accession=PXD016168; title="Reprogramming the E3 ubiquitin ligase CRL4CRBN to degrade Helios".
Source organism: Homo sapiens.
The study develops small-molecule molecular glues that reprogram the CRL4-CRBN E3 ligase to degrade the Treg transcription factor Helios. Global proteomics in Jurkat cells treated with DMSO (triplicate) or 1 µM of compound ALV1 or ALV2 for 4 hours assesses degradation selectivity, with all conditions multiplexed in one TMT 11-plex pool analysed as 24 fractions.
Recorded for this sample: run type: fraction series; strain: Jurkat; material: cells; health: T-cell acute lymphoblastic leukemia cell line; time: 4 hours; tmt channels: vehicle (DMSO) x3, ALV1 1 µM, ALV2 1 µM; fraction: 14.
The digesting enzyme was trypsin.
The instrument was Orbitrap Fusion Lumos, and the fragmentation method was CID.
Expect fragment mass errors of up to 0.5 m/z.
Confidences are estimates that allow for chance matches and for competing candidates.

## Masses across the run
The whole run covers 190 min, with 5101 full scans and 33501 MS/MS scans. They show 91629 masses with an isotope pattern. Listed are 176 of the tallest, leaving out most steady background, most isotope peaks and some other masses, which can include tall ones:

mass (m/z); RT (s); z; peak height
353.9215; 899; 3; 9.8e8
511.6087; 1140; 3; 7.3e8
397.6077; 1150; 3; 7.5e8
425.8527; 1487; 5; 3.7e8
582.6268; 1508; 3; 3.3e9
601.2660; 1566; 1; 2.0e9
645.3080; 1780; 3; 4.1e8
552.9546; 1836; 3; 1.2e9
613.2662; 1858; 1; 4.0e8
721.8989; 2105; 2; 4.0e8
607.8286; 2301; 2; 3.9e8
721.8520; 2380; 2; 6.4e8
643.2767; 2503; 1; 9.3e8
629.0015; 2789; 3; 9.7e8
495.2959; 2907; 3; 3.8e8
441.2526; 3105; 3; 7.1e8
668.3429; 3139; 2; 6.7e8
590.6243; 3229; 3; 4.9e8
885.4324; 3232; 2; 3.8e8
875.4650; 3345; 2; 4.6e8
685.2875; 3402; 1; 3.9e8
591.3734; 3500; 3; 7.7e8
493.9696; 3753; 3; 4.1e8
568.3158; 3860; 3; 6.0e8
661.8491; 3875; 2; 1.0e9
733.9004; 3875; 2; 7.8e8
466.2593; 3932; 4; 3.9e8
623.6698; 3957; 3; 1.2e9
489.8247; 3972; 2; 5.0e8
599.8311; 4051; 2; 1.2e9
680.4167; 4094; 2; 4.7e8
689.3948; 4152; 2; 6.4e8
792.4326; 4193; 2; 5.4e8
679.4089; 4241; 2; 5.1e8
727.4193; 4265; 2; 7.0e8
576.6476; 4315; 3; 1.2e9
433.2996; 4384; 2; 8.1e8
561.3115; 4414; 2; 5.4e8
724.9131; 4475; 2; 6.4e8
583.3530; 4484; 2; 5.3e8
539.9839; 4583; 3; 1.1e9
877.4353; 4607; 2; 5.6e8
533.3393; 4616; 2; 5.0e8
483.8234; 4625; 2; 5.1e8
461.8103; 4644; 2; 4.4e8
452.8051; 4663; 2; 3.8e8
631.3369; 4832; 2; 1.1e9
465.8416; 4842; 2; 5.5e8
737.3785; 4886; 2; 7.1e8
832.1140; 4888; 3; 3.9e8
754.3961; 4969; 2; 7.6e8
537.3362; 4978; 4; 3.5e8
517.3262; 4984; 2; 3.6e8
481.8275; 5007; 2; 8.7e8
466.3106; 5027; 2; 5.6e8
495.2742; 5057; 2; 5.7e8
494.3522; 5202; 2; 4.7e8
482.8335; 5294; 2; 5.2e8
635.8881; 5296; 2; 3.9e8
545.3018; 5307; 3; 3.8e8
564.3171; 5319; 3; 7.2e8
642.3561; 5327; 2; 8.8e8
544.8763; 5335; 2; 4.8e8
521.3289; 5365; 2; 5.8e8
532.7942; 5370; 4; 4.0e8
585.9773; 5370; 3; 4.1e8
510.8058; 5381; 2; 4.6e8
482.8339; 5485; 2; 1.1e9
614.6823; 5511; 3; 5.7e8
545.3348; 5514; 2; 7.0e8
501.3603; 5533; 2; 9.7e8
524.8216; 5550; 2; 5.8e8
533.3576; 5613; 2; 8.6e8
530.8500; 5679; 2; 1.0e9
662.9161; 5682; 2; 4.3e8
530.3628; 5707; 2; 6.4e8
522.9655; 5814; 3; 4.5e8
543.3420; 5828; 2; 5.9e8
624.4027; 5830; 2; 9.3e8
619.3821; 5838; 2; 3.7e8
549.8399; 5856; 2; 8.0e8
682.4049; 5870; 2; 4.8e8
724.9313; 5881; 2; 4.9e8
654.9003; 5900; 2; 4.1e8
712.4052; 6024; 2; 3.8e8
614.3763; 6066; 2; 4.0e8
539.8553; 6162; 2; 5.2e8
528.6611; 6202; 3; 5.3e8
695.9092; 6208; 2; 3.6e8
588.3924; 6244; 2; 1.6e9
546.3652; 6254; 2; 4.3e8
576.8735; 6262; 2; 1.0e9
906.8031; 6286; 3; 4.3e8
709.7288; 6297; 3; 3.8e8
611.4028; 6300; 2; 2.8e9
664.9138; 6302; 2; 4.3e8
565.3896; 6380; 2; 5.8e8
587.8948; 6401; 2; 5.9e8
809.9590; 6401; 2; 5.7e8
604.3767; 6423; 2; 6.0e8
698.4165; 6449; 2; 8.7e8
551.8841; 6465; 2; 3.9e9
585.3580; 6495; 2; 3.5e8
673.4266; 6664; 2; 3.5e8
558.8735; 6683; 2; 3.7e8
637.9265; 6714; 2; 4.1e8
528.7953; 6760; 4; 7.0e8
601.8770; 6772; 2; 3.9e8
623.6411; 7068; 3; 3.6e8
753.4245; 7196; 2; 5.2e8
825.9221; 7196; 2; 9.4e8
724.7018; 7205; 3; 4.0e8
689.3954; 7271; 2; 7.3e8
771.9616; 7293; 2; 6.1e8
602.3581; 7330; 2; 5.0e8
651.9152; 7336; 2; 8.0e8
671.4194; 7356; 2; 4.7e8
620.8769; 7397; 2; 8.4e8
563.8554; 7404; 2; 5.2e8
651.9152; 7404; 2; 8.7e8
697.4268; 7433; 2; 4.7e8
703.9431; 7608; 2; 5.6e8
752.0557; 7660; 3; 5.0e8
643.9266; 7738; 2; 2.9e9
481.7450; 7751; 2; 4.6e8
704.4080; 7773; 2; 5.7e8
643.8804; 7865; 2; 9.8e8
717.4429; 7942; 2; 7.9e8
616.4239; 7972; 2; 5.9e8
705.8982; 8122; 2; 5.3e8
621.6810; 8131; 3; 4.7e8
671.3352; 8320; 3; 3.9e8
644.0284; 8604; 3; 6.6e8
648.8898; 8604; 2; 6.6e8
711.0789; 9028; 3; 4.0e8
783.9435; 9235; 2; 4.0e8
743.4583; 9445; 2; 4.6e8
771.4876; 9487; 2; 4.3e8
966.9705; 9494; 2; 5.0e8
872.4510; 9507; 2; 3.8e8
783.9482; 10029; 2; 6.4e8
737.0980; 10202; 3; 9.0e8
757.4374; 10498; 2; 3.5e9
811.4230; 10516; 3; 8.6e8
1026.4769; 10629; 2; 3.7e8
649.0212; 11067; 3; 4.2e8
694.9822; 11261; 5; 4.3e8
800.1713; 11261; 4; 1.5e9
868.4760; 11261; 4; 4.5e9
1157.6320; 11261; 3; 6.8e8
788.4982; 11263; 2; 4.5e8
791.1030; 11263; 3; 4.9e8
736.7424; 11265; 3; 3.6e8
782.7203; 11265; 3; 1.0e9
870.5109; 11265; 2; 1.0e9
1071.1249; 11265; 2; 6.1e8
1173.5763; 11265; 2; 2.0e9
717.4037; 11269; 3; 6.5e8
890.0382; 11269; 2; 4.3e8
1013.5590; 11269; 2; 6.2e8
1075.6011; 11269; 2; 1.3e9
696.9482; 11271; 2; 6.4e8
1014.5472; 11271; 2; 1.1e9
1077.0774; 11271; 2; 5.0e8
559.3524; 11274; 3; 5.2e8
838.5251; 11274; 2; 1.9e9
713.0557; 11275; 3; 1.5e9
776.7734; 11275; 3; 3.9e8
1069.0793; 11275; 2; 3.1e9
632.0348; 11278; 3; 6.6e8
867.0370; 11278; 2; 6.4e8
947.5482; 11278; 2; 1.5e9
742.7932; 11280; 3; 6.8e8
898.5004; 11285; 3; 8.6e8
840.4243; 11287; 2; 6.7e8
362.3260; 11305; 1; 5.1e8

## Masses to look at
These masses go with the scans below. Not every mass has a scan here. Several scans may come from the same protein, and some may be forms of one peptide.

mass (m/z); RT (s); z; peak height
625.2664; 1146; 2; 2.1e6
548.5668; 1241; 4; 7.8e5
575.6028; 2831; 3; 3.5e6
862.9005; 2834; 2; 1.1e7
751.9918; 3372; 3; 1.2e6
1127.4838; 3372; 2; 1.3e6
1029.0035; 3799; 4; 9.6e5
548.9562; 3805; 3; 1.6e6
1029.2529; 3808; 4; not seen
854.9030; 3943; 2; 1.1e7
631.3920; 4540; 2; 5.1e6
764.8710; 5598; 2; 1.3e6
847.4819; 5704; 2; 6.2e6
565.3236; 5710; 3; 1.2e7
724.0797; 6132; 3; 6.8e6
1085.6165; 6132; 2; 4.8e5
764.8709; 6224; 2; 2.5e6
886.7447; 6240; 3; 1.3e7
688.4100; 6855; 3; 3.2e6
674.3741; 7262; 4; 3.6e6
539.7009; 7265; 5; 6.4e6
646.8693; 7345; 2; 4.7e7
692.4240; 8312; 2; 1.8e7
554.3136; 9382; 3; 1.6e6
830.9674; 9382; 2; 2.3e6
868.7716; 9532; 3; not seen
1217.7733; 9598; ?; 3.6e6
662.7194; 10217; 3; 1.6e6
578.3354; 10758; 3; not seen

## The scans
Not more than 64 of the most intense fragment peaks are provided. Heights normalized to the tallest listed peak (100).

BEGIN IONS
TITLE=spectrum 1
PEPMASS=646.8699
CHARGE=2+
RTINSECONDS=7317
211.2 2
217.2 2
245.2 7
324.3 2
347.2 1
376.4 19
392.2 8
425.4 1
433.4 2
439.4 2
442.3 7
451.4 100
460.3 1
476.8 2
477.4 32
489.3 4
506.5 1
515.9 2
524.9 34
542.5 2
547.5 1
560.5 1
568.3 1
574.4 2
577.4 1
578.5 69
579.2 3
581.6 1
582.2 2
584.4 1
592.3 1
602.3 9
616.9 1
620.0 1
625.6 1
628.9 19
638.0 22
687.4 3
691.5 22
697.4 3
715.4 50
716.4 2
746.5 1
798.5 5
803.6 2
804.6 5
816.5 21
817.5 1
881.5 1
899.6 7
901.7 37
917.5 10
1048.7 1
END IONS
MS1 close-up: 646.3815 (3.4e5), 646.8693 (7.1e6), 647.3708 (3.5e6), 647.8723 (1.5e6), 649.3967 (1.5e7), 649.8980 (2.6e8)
Peptide candidates:
* DEFPLLTTK[TMT6plex] (0.99)
Source protein: Thymidylate synthase (TYMS, P04818)
Fragment matches:
ion	m/z
y6²⁺	451.4
y3	578.5
b6	715.4
y6	901.7
y7²⁺	524.9
y2	477.4
precursor-H2O²⁺	638.0
y4	691.5
b7	816.5
y1	376.4
b8	917.5
b5	602.3
b3	392.2
y6-H2O²⁺	442.3
b2	245.2
b8-H2O	899.6
y5	804.6
b7-H2O	798.5
b4	489.3
b6-H2O	697.4
a6	687.4
b6 M+1	716.4
b7 M+1	817.5

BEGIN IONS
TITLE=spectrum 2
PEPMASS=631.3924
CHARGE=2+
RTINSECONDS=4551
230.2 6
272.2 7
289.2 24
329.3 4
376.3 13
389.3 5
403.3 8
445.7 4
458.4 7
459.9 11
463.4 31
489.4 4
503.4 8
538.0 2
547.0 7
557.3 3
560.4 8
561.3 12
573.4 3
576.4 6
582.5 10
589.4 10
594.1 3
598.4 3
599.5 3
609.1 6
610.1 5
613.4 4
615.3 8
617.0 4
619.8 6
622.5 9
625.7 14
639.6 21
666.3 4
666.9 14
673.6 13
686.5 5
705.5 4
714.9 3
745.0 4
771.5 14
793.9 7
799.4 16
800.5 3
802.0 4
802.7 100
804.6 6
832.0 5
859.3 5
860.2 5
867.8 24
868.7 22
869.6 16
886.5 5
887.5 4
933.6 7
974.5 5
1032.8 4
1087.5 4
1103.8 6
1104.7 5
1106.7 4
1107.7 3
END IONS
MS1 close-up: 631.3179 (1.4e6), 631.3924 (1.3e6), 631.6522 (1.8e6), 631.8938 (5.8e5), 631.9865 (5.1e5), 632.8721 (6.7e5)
Peptide candidates:
* [TMT6plex]-VEVESLK[TMT6plex] (0.45)
* [TMT6plex]-VEVESIK[TMT6plex] (0.45)
Leucine and isoleucine cannot be told apart here.
Source protein: E3 ubiquitin-protein ligase UBR4 (UBR4, Q5T4S7) (or a close relative)
Fragment matches (first sequence):
ion	m/z
y1	376.3
precursor-H2O²⁺	622.5
y6	933.6
y5	804.6
y3	576.4
b6	886.5
b4	686.5
y4	705.5
b1	329.3
y2	489.4
b3	557.3

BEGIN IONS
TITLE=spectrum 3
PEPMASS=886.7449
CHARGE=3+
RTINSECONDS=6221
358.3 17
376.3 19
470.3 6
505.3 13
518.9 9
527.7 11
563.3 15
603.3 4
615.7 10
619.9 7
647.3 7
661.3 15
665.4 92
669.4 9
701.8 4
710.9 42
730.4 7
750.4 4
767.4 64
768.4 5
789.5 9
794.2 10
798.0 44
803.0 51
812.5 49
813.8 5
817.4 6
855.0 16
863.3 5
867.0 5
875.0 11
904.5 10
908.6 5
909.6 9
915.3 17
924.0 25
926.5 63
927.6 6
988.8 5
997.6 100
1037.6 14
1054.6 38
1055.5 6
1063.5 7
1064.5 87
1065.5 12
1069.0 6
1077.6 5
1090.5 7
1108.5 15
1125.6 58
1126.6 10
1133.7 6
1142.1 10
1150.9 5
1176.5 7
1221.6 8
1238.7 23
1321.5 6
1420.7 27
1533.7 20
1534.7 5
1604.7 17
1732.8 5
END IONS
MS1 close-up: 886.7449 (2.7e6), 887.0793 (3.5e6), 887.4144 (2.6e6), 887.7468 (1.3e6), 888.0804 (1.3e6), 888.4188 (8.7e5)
Peptide candidates:
* [TMT6plex]-QPC[Carbamidomethyl]DSSC[Carbamidomethyl]PC[Carbamidomethyl]VIAQNFC[Carbamidomethyl]EK[TMT6plex] (0.99)
Source protein: Histone-lysine N-methyltransferase EZH2 (EZH2, Q15910)
Fragment matches:
ion	m/z
b15²⁺	997.6
y3	665.4
b7	1064.5
b11²⁺	767.4
y5	926.5
y7	1125.6
b12²⁺	803.0
y4	812.5
y11²⁺	798.0
b10²⁺	710.9
y6	1054.6
b10	1420.7
b14²⁺	924.0
y8	1238.7
b11	1533.7
y1	376.3
b12	1604.7
b1	358.3
y7-NH3	1108.5
b9²⁺	661.3
y7²⁺	563.3
y6-NH3	1037.6
y2	505.3
b7 M+1	1065.5
y6²⁺	527.7
b17²⁺ or y17-H2O²⁺	1142.1
b12-H2O²⁺	794.2
y7 M+1	1126.6
b6	904.5
y9²⁺	669.4
y8-NH3	1221.6
b4	730.4
y3-H2O	647.3
y8²⁺	619.9
b5	817.4
b9	1321.5
y5 M+1	927.6
y6 M+1	1055.5
b13	1732.8
b16²⁺	1077.6
b11 M+1	1534.7
y17²⁺	1150.9
b13²⁺	867.0
y5-H2O	908.6
b10-H2O²⁺	701.8

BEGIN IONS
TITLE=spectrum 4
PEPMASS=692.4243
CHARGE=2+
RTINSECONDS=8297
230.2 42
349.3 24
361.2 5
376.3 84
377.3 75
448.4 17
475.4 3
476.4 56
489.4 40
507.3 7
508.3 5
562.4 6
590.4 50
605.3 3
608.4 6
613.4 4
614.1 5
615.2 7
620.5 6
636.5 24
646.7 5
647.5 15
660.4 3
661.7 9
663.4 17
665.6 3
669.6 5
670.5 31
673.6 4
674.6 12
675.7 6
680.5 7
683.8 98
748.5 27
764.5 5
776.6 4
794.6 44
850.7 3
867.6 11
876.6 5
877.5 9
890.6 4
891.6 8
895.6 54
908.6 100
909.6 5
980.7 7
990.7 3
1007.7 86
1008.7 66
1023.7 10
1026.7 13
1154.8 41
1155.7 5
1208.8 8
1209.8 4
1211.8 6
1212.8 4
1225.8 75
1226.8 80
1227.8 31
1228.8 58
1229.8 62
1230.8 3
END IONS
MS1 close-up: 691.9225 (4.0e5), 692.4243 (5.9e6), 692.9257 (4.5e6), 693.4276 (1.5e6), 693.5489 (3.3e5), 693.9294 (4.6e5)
Peptide candidates:
* [TMT6plex]-NYLQFLK[TMT6plex] (0.65)
* none of these (0.35)
Source protein: Isoform 2 of Protein BCAP (ODF2L, Q9ULJ1-2) (or a close relative), if the peptide is right
Fragment matches:
ion	m/z
precursor-H2O²⁺	683.8
y1	376.3
b5	895.6
y2	489.4
b4	748.5
y3	636.5
a5	867.6
y6-NH3	1023.7
y5 or b5-H2O	877.5
a6	980.7
b2	507.3
b3	620.5
y4	764.5
b6-H2O	990.7

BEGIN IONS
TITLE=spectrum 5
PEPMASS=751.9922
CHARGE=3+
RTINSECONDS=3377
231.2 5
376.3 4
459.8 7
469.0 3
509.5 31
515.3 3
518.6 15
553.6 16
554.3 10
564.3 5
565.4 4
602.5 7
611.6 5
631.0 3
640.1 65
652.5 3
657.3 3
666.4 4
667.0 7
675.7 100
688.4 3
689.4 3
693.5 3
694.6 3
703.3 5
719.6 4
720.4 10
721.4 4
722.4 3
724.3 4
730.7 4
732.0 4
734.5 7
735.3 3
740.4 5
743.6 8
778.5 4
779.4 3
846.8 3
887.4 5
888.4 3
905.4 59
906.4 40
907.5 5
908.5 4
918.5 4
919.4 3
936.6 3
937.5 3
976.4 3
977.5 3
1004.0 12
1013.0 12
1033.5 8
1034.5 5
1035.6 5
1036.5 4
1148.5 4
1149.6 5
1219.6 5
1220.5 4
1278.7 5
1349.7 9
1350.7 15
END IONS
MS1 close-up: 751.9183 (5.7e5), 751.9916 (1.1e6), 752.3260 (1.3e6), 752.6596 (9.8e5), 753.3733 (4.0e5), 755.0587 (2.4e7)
Peptide candidates:
* [TMT6plex]-YC[Carbamidomethyl]PQGTVADGAPSGTGDC[Carbamidomethyl]PD (0.99)
Source protein: Calponin-2 (CNN2, Q99439)
Fragment matches:
ion	m/z
b11²⁺	675.7
b10²⁺	640.1
y9	905.4
y9 M+1	906.4
b7²⁺	518.6
b11	1349.7
y11	1033.5
b10	1278.7
y9-H2O	887.4
b7	1035.6
y2	231.2
y7-H2O	703.3
y11 M+1	1034.5
y13	1219.6
y13 M+1	1220.5
b6-H2O	918.5
b11-H2O²⁺	666.4
b7 M+1	1036.5
y12	1148.5
b4	778.5
b6	936.6
y10	976.4
y9-H2O M+1	888.4

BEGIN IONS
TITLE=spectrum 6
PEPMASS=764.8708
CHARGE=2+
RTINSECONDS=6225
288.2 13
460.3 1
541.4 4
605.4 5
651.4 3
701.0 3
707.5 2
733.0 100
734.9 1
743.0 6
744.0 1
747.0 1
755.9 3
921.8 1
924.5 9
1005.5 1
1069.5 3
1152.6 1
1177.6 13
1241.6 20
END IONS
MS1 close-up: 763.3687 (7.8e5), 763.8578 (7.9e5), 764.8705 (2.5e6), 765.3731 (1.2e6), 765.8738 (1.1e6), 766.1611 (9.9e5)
Peptide candidates:
* [TMT6plex]-M[Oxidation]IDMGFEGDIR (0.90)
Source protein: Probable ATP-dependent RNA helicase DDX41 (DDX41, Q9UJV9)
Fragment matches:
ion	m/z
b9	1241.6
y2	288.2
y8	924.5
b3	605.4
precursor-H2O²⁺	755.9
b7	1069.5
y4	460.3
y10	1152.6

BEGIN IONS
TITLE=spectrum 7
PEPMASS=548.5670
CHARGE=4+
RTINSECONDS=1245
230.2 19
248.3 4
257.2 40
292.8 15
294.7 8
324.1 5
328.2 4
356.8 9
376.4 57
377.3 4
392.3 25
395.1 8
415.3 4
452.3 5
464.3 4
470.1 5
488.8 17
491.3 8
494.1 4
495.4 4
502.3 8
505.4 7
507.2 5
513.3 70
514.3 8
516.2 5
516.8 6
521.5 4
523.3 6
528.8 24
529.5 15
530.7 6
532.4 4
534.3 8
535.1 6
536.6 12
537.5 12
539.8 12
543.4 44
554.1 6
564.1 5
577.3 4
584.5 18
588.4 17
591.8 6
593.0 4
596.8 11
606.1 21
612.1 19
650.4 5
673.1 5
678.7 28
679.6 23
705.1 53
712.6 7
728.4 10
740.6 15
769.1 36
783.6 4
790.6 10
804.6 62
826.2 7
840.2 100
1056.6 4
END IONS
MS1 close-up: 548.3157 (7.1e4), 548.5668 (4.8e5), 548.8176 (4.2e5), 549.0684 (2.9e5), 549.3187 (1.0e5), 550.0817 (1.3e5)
Peptide candidates:
* [TMT6plex]-ANSPEK[TMT6plex]PPEAGAAHK[TMT6plex] (0.99)
Source protein: Leucine-rich repeat and WD repeat-containing protein 1 (LRWD1, Q9UFC0)
Fragment matches:
ion	m/z
b13²⁺	840.2
y2	513.3
b12²⁺	804.6
y1	376.4
b9²⁺	705.1
b6²⁺	543.4
y2²⁺	257.2
b11²⁺	769.1
y6²⁺	392.3
b14³⁺	606.1
y3	584.5
y10³⁺	488.8
y3²⁺	292.8
b10²⁺	740.6
b5	728.4
y5²⁺	356.8
b3	502.3
y2 M+1	514.3
y8²⁺	505.4
y5	712.6
y9²⁺	554.1
y1 M+1	377.3
y6	783.6
y4²⁺	328.2
y2-H2O	495.4
b2	415.3

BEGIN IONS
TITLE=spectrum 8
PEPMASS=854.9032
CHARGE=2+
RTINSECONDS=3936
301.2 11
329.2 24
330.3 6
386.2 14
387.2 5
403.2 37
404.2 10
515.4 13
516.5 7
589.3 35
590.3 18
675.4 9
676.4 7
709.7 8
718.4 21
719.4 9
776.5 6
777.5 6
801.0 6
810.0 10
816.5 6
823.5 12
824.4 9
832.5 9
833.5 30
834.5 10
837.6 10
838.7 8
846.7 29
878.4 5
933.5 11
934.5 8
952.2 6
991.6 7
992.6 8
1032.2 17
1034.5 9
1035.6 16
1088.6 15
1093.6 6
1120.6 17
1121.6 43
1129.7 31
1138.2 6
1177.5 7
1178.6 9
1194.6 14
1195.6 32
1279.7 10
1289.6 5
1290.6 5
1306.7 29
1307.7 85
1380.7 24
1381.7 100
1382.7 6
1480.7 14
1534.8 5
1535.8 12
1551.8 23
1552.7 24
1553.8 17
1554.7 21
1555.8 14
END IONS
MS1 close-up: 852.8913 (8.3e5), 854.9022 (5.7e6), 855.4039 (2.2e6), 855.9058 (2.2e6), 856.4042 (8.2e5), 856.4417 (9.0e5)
Peptide candidates:
* [TMT6plex]-VWC[Carbamidomethyl]TTNEGEPMR (0.99)
Source protein: E3 ubiquitin-protein ligase UBR4 (UBR4, Q5T4S7)
Fragment matches:
ion	m/z
y3	403.2
y5	589.3
b9	1306.7
b1	329.2
y11	1380.7
y6	718.4
y5 M+1	590.3
b7	1120.6
y3-NH3	386.2
y10	1194.6
b2	515.4
y8	933.5
a1	301.2
y3 M+1	404.2
b3	675.4
y9	1034.5
y7	832.5
y6 M+1	719.4
y8 M+1	934.5
b6	991.6
b4	776.5
b9-NH3	1289.6
b9-NH3 M+1	1290.6
b11	1534.8
y3-NH3 M+1	387.2

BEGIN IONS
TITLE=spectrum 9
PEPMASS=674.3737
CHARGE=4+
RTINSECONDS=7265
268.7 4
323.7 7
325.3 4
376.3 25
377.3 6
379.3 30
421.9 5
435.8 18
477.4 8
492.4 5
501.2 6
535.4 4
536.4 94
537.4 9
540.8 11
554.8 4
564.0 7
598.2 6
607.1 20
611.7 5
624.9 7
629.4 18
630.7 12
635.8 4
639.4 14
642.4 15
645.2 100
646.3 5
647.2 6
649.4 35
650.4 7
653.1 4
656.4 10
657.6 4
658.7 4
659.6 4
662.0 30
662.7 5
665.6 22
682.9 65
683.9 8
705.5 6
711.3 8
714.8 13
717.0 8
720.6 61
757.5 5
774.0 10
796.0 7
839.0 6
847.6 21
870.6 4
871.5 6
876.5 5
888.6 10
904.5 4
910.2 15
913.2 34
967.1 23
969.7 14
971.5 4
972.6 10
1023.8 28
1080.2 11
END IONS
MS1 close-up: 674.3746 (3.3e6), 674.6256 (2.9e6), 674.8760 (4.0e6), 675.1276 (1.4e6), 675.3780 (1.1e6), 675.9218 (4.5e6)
Peptide candidates:
* [TMT6plex]-VYHQLMGHRPQLENLLC[Carbamidomethyl]K[TMT6plex] (0.99)
Source protein: E3 ubiquitin-protein ligase UBR4 (UBR4, Q5T4S7)
Fragment matches:
ion	m/z
b14³⁺	645.2
y2	536.4
b15³⁺	682.9
b16³⁺	720.6
y3	649.4
y13²⁺	913.2
b4²⁺	379.3
b15²⁺	1023.8
y1	376.3
b14²⁺	967.1
y12²⁺	847.6
b13³⁺	607.1
b5²⁺	435.8
b3	629.4
b13²⁺	910.2
y14²⁺	969.7
b16²⁺	1080.2
b17³⁺	774.0
y2 M+1	537.4
y3 M+1	650.4
y1 M+1	377.3
y5	876.5
b2	492.4
b4	757.5
b5	870.6
y2²⁺	268.7
y3²⁺	325.3

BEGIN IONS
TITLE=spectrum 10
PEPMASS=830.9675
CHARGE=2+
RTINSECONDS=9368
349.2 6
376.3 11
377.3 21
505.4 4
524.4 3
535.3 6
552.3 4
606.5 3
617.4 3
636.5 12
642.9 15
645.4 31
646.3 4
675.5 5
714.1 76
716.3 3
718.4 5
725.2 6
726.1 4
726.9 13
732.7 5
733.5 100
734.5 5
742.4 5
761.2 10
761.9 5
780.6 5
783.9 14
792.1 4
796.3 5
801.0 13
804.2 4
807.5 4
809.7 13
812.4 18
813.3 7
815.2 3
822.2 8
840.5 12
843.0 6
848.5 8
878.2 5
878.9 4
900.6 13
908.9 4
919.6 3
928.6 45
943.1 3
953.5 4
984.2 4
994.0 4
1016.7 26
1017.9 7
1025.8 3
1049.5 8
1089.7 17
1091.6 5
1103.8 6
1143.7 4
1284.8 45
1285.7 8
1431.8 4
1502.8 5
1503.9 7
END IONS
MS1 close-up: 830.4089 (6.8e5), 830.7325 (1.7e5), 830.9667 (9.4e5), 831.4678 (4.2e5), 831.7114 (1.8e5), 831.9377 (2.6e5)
Peptide candidates:
* [TMT6plex]-FPGNPWPPYK[TMT6plex] (0.99)
Source protein: E3 ubiquitin-protein ligase UBR3 (UBR3, Q6ZT12)
Fragment matches:
ion	m/z
y4	733.5
b6	928.6
y9	1284.8
b4	645.4
y6	1016.7
b1	377.3
y9²⁺	642.9
a6	900.6
y3	636.5
y1	376.3
b9	1285.7
precursor-H2O²⁺	822.2
a1	349.2
y4 M+1	734.5
b5	742.4
b4 M+1	646.3
y5	919.6
a4	617.4

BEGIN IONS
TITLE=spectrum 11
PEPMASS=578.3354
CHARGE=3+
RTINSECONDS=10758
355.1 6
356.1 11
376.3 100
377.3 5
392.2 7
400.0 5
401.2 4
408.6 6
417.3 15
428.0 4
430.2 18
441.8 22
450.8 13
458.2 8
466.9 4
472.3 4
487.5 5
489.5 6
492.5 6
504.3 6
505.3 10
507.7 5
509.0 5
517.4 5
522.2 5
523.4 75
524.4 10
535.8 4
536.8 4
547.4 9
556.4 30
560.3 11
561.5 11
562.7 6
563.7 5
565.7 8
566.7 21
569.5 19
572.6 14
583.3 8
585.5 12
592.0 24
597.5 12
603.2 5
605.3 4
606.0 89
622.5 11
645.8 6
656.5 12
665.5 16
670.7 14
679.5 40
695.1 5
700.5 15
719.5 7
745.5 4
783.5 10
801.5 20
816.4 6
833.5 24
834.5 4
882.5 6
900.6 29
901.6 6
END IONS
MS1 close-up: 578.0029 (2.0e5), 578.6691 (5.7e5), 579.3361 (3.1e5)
Peptide candidates: no peptide assigned

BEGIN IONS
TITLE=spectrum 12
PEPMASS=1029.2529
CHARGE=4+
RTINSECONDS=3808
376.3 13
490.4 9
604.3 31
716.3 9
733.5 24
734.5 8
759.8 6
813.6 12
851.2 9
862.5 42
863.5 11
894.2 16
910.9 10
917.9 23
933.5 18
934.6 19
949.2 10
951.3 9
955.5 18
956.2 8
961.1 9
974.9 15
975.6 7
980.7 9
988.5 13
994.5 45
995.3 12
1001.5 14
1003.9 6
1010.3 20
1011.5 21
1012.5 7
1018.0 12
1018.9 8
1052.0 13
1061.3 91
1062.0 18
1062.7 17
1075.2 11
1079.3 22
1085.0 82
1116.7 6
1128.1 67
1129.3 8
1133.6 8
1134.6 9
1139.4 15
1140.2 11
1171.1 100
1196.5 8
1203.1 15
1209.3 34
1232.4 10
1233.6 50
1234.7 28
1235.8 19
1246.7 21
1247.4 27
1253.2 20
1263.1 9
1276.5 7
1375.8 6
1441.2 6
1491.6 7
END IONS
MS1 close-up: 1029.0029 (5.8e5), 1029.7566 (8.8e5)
Peptide candidates:
* [TMT6plex]-DSASQGTGQGDPGPAAGHHAQPLALQATEAEAEENNK[TMT6plex] via the M+1 peak (0.80)
* none of these (0.20)
Source protein: a variant or close relative of Centrosomal protein of 152 kDa (CEP152, O94986), if the peptide is right
Fragment matches:
ion	m/z
y29³⁺ or b31³⁺	1061.3
b11	1233.6
b29³⁺	994.5
y5	862.5
y3	604.3
b11 M+1	1234.7
y4	733.5
b21²⁺	1079.3
b36³⁺	1246.7
y6 or b8	933.5
y7	1062.7
b26³⁺	894.2
y1	376.3
y5 M+1	863.5
b18²⁺	910.9
b25³⁺	851.2
y26³⁺	961.1
y2	490.4
b28³⁺	951.3
y4 M+1	734.5
y8	1133.6
b25²⁺	1276.5
y8-NH3	1116.7
y26²⁺	1441.2
b27²⁺	1375.8

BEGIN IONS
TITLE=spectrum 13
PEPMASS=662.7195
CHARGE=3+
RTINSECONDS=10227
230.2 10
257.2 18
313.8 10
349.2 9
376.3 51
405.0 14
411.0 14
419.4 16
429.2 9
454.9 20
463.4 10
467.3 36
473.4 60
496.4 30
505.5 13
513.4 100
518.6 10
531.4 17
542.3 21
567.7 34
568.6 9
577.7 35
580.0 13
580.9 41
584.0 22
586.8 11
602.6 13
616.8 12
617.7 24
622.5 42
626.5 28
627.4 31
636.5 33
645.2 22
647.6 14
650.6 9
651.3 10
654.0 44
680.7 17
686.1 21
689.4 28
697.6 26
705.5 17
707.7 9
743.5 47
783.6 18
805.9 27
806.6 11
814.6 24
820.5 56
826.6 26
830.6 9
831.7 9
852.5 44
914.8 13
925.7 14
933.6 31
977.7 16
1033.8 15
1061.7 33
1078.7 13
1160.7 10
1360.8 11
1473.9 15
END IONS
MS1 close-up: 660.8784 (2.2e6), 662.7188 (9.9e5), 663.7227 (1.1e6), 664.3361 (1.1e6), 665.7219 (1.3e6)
Peptide candidates:
* [TMT6plex]-SLFQDLQVEALHK[TMT6plex] (0.99)
Source protein: E3 ubiquitin-protein ligase UBR4 (UBR4, Q5T4S7)
Fragment matches:
ion	m/z
y2	513.4
b5	820.5
y1	376.3
b8²⁺	580.9
b6²⁺	467.3
b7	1061.7
b9-H2O²⁺	636.5
b6	933.6
y2-NH3	496.4
y3	626.5
b12²⁺	805.9
y4	697.6
y5	826.6
y8²⁺	584.0
y2²⁺	257.2
b7²⁺	531.4
b4 or y10²⁺	705.5
b11	1473.9
b5²⁺	411.0
y6	925.7
b10	1360.8
y3²⁺	313.8
b8	1160.7
y6²⁺	463.4
y7-H2O²⁺	518.6

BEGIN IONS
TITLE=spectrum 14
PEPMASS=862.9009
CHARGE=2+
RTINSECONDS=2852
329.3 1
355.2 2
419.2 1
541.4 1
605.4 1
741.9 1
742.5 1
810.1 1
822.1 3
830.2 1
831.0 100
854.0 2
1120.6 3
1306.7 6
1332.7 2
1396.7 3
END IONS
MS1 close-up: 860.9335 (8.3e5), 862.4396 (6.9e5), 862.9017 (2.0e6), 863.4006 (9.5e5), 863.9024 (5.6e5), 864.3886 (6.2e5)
Compared with scan 8, the neutral mass is about 16.00 Da heavier. Shared peaks include that scan's b1, b7 and b9. Shifted by that mass: scan 8's y3 to 419.2, y5 to 605.4, y11 to 1396.7.
Peptide candidates:
* [TMT6plex]-VWC[Carbamidomethyl]TTNEGEPM[Oxidation]R (0.90)
Source protein: E3 ubiquitin-protein ligase UBR4 (UBR4, Q5T4S7)
Fragment matches:
ion	m/z
b9	1306.7
b7	1120.6
y11	1396.7
b1	329.3
y5	605.4
y3	419.2

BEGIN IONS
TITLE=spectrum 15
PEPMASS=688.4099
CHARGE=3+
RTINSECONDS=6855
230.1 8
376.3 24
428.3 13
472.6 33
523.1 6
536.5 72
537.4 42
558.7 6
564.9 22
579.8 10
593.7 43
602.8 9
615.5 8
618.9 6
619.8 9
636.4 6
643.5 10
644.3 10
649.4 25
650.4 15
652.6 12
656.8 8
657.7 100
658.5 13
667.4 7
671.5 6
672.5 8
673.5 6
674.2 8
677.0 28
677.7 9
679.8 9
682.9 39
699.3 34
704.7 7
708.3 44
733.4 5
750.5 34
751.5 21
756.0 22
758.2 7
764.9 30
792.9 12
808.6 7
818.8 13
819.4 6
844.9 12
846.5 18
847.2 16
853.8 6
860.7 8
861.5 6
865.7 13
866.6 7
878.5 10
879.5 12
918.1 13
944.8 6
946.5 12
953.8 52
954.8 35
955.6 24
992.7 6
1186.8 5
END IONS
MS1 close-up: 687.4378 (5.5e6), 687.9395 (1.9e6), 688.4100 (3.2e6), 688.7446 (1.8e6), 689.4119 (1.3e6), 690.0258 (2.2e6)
Peptide candidates:
* [TMT6plex]-NK[TMT6plex]LEELQTLC[Carbamidomethyl]K[TMT6plex] (0.99)
Source protein: Centrosomal protein of 152 kDa (CEP152, O94986)
Fragment matches:
ion	m/z
b7²⁺	657.7
y2	536.5
b8²⁺	708.3
b6²⁺	593.7
y4	750.5
b4²⁺	472.6
b9²⁺	764.9
y3	649.4
y1	376.3
y4 M+1	751.5
b10²⁺	844.9
y5	878.5
y10²⁺	860.7
y4-NH3	733.4

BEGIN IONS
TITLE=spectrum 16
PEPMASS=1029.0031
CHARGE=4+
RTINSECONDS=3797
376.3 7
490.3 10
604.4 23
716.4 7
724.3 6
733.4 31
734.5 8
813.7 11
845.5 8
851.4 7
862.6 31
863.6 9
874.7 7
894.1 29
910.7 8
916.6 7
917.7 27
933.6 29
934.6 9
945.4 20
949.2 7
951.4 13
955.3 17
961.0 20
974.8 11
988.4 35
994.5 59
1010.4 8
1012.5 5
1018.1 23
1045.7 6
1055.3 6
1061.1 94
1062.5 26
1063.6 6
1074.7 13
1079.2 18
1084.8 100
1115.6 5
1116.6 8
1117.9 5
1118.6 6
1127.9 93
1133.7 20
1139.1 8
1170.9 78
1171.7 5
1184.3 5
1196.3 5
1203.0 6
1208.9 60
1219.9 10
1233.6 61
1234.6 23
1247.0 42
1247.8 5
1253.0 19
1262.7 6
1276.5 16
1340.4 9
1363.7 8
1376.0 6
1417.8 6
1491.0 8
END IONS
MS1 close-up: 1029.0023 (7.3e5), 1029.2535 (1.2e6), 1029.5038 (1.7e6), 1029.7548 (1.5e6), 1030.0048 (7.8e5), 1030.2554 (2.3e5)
Peptide candidates:
* [TMT6plex]-DSASQGTGQGDPGPAAGHHAQPLALQATEAEAEENNK[TMT6plex] (0.99)
Source protein: a variant or close relative of Centrosomal protein of 152 kDa (CEP152, O94986)
Fragment matches:
ion	m/z
b32³⁺	1084.8
y29³⁺ or b31³⁺	1061.1
b22²⁺ or b33³⁺	1127.9
b34³⁺	1170.9
b11	1233.6
b35³⁺	1208.9
b29³⁺	994.5
b36³⁺	1247.0
y5	862.6
y4	733.4
y6 or b8	933.6
b26³⁺	894.1
b27³⁺	917.7
y7	1062.5
b11 M+1	1234.6
y3	604.4
y26³⁺	961.0
y8	1133.7
b25²⁺	1276.5
b28³⁺	951.4
b24³⁺	813.7
y2	490.3
b24²⁺	1219.9
y5 M+1	863.6
b26²⁺	1340.4
y8-NH3	1116.6
y4 M+1	734.5
b29²⁺	1491.0
y5-NH3	845.5
y4-NH3	716.4
y1	376.3
y7 M+1	1063.6
b27²⁺	1376.0
y7-NH3	1045.7
b10	1118.6
y9	1262.7
b23²⁺	1184.3
y8-H2O	1115.6

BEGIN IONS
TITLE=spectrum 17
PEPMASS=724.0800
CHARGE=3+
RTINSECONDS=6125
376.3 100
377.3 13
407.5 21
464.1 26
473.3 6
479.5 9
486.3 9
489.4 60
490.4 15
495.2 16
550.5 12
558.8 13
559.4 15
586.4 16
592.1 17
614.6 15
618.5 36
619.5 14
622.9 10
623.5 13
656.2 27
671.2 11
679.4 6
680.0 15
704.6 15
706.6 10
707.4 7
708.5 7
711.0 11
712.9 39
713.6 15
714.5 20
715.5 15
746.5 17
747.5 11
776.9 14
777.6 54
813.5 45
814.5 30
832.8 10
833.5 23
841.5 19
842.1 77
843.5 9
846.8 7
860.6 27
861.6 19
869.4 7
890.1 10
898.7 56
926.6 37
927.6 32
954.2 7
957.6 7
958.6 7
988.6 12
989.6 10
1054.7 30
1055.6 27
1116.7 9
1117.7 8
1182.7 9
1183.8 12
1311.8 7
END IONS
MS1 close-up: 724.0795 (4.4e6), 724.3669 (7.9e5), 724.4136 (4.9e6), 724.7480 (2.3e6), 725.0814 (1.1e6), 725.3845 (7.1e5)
Peptide candidates:
* [TMT6plex]-NEIQVLQQQNQELK[TMT6plex] (0.99)
Source protein: Centrosomal protein of 152 kDa (CEP152, O94986)
Fragment matches:
ion	m/z
y1	376.3
y2	489.4
b5	813.5
b10²⁺	712.9
b6	926.6
y3	618.5
b5 M+1	814.5
b7	1054.7
b9²⁺	656.2
y5	860.6
b4	714.5
b12²⁺	841.5
y5 M+1	861.6
b8²⁺	592.1
y4	746.5
b3	586.4
y2 M+1	490.4
b11²⁺	776.9
y3 M+1	619.5
y7²⁺	558.8
y1 M+1	377.3
y6	988.6
y8²⁺	622.9
y7	1116.7
b8	1182.7
y7 M+1	1117.7
y9²⁺	679.4
b2	473.3

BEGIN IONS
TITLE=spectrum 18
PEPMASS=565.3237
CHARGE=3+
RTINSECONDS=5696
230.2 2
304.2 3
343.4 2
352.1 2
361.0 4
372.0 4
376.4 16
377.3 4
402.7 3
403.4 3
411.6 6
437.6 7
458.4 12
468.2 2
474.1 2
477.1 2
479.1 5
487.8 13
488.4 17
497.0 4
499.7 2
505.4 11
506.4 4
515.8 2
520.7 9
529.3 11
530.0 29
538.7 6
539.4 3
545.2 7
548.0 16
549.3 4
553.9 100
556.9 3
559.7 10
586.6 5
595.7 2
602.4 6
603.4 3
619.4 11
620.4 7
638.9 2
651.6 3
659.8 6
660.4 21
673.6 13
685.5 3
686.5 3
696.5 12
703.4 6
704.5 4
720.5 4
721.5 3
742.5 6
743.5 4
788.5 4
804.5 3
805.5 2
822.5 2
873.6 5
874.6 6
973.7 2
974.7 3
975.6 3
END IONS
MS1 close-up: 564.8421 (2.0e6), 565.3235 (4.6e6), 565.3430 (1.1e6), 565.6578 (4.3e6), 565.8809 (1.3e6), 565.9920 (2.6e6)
Peptide candidates:
* [TMT6plex]-ALGTLGMTTNEK[TMT6plex] (0.99)
Source protein: E3 ubiquitin-protein ligase UBR4 (UBR4, Q5T4S7)
Fragment matches:
ion	m/z
y1	376.4
b8²⁺	487.8
y2 or y7²⁺	505.4
y3	619.4
b9-H2O²⁺	529.3
precursor-H2O³⁺	559.7
b6	742.5
y4-NH3	703.4
y3-NH3	602.4
b7	873.6
y1 M+1	377.3
y4	720.5
b5	685.5
y3-NH3 M+1	603.4
b8	974.7
y5-NH3	804.5

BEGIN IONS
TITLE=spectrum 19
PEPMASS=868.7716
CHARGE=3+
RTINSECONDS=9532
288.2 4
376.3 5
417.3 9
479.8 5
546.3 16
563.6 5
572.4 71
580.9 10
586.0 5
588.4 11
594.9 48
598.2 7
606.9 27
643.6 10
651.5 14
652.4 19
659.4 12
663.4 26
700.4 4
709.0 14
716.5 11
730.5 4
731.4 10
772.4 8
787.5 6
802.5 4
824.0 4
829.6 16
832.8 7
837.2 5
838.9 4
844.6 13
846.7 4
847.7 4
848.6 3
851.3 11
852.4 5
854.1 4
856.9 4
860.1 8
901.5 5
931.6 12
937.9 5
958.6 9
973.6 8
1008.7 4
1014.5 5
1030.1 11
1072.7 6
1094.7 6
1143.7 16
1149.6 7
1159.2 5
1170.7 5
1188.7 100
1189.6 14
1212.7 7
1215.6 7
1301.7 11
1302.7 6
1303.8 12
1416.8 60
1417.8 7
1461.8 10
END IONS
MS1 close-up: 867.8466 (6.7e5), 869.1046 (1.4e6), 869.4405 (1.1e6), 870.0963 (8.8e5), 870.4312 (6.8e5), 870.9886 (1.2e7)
Peptide candidates:
* [TMT6plex]-SLSAGAIENAC[Carbamidomethyl]LPC[Carbamidomethyl]SGGALEELR (0.99)
Source protein: Centrosomal protein of 152 kDa (CEP152, O94986)
Fragment matches:
ion	m/z
y11	1188.7
b10²⁺	572.4
b12	1416.8
y11²⁺	594.9
b11²⁺	652.4
b10	1143.7
y4	546.3
b7	829.6
b12²⁺	709.0
y11 M+1	1189.6
y12²⁺	651.5
y8	844.6
y9	931.6
b11	1303.8
y5	659.4
b19²⁺	1030.1
b4	588.4
b6	716.5
y12	1301.7
y13	1461.8
b11-H2O²⁺	643.6
y13²⁺	731.4
y3	417.3
b8	958.6
b18²⁺	973.6
b22²⁺	1215.6
b12 M+1	1417.8
b20²⁺	1094.7
y12 M+1	1302.7
b9	1072.7
y7	787.5
y11-H2O²⁺	586.0
b21²⁺	1159.2
y11-H2O	1170.7
y2	288.2
y6	730.5
y15²⁺	824.0

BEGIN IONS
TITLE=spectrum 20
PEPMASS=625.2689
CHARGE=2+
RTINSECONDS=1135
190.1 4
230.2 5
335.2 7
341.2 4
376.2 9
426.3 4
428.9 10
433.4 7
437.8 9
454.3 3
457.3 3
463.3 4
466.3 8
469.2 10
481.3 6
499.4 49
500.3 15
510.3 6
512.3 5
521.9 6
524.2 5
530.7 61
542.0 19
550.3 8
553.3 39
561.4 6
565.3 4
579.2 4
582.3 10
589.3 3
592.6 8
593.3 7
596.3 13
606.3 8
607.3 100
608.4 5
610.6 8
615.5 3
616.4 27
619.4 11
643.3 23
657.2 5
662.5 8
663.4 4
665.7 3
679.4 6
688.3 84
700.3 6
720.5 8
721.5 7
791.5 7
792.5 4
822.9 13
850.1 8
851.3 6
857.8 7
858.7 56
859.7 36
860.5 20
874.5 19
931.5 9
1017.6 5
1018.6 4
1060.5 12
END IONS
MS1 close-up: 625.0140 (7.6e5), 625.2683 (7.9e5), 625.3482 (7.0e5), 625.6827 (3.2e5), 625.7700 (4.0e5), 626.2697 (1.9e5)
Peptide candidates:
* [Acetyl]-M[Oxidation]EGPGLGSQC[Carbamidomethyl]R (0.99)
Source protein: Palmitoyltransferase ZDHHC13 (ZDHHC13, Q8IUH4)
Fragment matches:
ion	m/z
y5	607.3
y10²⁺	530.7
precursor-H2O²⁺	616.4
b6	643.3
y8	874.5
y10	1060.5
y8-H2O²⁺	428.9
b3	376.2
y9	931.5
y8²⁺	437.8
y9²⁺	466.3
y4	550.3
y6	720.5
y2	335.2
b7	700.3
b5-H2O	512.3
y5 M+1	608.4
y3	463.3
b1	190.1
y5-H2O	589.3

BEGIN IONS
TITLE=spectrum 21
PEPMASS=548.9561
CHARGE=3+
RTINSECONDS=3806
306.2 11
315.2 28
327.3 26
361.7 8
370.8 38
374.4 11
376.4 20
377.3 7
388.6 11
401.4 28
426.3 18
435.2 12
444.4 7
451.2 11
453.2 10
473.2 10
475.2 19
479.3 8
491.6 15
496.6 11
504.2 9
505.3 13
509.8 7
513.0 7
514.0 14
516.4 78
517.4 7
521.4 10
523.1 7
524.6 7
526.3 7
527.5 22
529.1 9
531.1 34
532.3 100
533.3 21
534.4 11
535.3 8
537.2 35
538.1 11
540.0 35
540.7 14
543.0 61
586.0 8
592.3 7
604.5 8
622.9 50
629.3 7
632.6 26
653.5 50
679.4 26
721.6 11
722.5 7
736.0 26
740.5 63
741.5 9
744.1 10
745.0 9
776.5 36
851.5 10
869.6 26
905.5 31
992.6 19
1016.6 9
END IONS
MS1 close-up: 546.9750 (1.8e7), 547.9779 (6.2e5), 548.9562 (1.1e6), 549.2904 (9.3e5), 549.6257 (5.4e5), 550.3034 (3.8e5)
Peptide candidates:
* [TMT6plex]-SASGPFESHDLLR (0.99)
Source protein: Proteasome maturation protein (POMP, Q9Y244)
Fragment matches:
ion	m/z
b4	532.3
y4	516.4
y6	740.5
precursor-H2O³⁺	543.0
y5	653.5
b10²⁺	622.9
y6²⁺	370.8
b6	776.5
b7	905.5
y3	401.4
b11²⁺	679.4
y5²⁺	327.3
b12²⁺	736.0
y7	869.6
b4 M+1	533.3
b8	992.6
y7²⁺	435.2
b7²⁺	453.2
y7-H2O	851.5
y8	1016.6
y6 M+1	741.5
y10²⁺	586.0
b7-H2O²⁺	444.4
y4 M+1	517.4

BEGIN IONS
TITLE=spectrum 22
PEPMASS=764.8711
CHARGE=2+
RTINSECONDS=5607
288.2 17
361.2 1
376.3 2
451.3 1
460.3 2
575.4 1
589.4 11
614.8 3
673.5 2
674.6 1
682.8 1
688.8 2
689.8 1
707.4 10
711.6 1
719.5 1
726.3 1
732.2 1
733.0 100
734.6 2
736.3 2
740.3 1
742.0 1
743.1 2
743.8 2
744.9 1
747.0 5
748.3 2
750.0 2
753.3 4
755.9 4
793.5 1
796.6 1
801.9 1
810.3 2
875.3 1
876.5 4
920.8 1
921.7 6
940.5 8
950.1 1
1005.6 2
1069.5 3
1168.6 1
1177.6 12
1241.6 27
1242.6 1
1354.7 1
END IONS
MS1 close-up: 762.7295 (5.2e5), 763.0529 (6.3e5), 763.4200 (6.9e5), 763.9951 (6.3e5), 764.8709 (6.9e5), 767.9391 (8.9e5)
The same precursor as scan 6, but 10 min earlier. A modification may sit on another residue here, which would move the fragments between the two sites. Recurring here: that scan's b7, b9, y2 and y4.
Peptide candidates:
* [TMT6plex]-MIDM[Oxidation]GFEGDIR (0.98)
Source protein: Probable ATP-dependent RNA helicase DDX41 (DDX41, Q9UJV9)
Fragment matches:
ion	m/z
b9	1241.6
y2	288.2
b3 or y5	589.4
precursor-H2O²⁺	755.9
b7	1069.5
y4	460.3
b10	1354.7
b9 M+1	1242.6

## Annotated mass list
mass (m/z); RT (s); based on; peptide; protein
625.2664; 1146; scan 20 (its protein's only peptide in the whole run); [Acetyl]-M[Oxidation]EGPGLGSQC[Carbamidomethyl]R; ZDHHC13 (rests on one peptide)
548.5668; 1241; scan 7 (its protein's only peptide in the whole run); [TMT6plex]-ANSPEK[TMT6plex]PPEAGAAHK[TMT6plex]; LRWD1 (rests on one peptide)
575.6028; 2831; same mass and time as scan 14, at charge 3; [TMT6plex]-VWC[Carbamidomethyl]TTNEGEPM[Oxidation]R; UBR4
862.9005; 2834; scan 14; [TMT6plex]-VWC[Carbamidomethyl]TTNEGEPM[Oxidation]R; UBR4
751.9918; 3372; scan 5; [TMT6plex]-YC[Carbamidomethyl]PQGTVADGAPSGTGDC[Carbamidomethyl]PD; CNN2
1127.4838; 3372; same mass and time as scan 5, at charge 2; [TMT6plex]-YC[Carbamidomethyl]PQGTVADGAPSGTGDC[Carbamidomethyl]PD; CNN2
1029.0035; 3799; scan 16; [TMT6plex]-DSASQGTGQGDPGPAAGHHAQPLALQATEAEAEENNK[TMT6plex]; a variant or close relative of CEP152
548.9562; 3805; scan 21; [TMT6plex]-SASGPFESHDLLR; POMP
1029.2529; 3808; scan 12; [TMT6plex]-DSASQGTGQGDPGPAAGHHAQPLALQATEAEAEENNK[TMT6plex] via the M+1 peak (uncertain); a variant or close relative of CEP152, if the peptide is right
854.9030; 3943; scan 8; [TMT6plex]-VWC[Carbamidomethyl]TTNEGEPMR; UBR4
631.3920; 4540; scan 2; [TMT6plex]-VEVESLK[TMT6plex] (I or L uncertain); UBR4 (or a close relative)
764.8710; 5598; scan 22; [TMT6plex]-MIDM[Oxidation]GFEGDIR; DDX41
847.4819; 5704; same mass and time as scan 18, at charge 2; [TMT6plex]-ALGTLGMTTNEK[TMT6plex]; UBR4
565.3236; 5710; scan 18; [TMT6plex]-ALGTLGMTTNEK[TMT6plex]; UBR4
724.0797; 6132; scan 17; [TMT6plex]-NEIQVLQQQNQELK[TMT6plex]; CEP152
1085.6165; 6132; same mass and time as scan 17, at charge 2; [TMT6plex]-NEIQVLQQQNQELK[TMT6plex]; CEP152
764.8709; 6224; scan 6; [TMT6plex]-M[Oxidation]IDMGFEGDIR; DDX41
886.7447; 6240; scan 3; [TMT6plex]-QPC[Carbamidomethyl]DSSC[Carbamidomethyl]PC[Carbamidomethyl]VIAQNFC[Carbamidomethyl]EK[TMT6plex]; EZH2
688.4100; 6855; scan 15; [TMT6plex]-NK[TMT6plex]LEELQTLC[Carbamidomethyl]K[TMT6plex]; CEP152
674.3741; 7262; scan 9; [TMT6plex]-VYHQLMGHRPQLENLLC[Carbamidomethyl]K[TMT6plex]; UBR4
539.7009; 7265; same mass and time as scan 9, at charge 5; [TMT6plex]-VYHQLMGHRPQLENLLC[Carbamidomethyl]K[TMT6plex]; UBR4
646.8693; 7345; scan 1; DEFPLLTTK[TMT6plex]; TYMS
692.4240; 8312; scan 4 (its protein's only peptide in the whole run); [TMT6plex]-NYLQFLK[TMT6plex] (uncertain); ODF2L (or a close relative), if the peptide is right (rests on one peptide)
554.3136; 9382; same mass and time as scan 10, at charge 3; [TMT6plex]-FPGNPWPPYK[TMT6plex]; UBR3
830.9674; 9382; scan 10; [TMT6plex]-FPGNPWPPYK[TMT6plex]; UBR3
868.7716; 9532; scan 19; [TMT6plex]-SLSAGAIENAC[Carbamidomethyl]LPC[Carbamidomethyl]SGGALEELR; CEP152
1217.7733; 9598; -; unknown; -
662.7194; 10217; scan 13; [TMT6plex]-SLFQDLQVEALHK[TMT6plex]; UBR4
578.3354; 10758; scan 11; unknown; -

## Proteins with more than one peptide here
- Scans 2, 8, 9, 13, 14 and 18: 5 peptides of E3 ubiquitin-protein ligase UBR4 (UBR4, Q5T4S7). These scans cover residues 486-498, 3749-3766, 4249-4255, 4428-4439 and 4803-4814 of its 5183 residues. 1 of the peptides could also come from a close relative.
- Scans 15, 16, 17 and 19: 4 peptides of Centrosomal protein of 152 kDa (CEP152, O94986) or of its close relatives. Scan 12 may belong here too.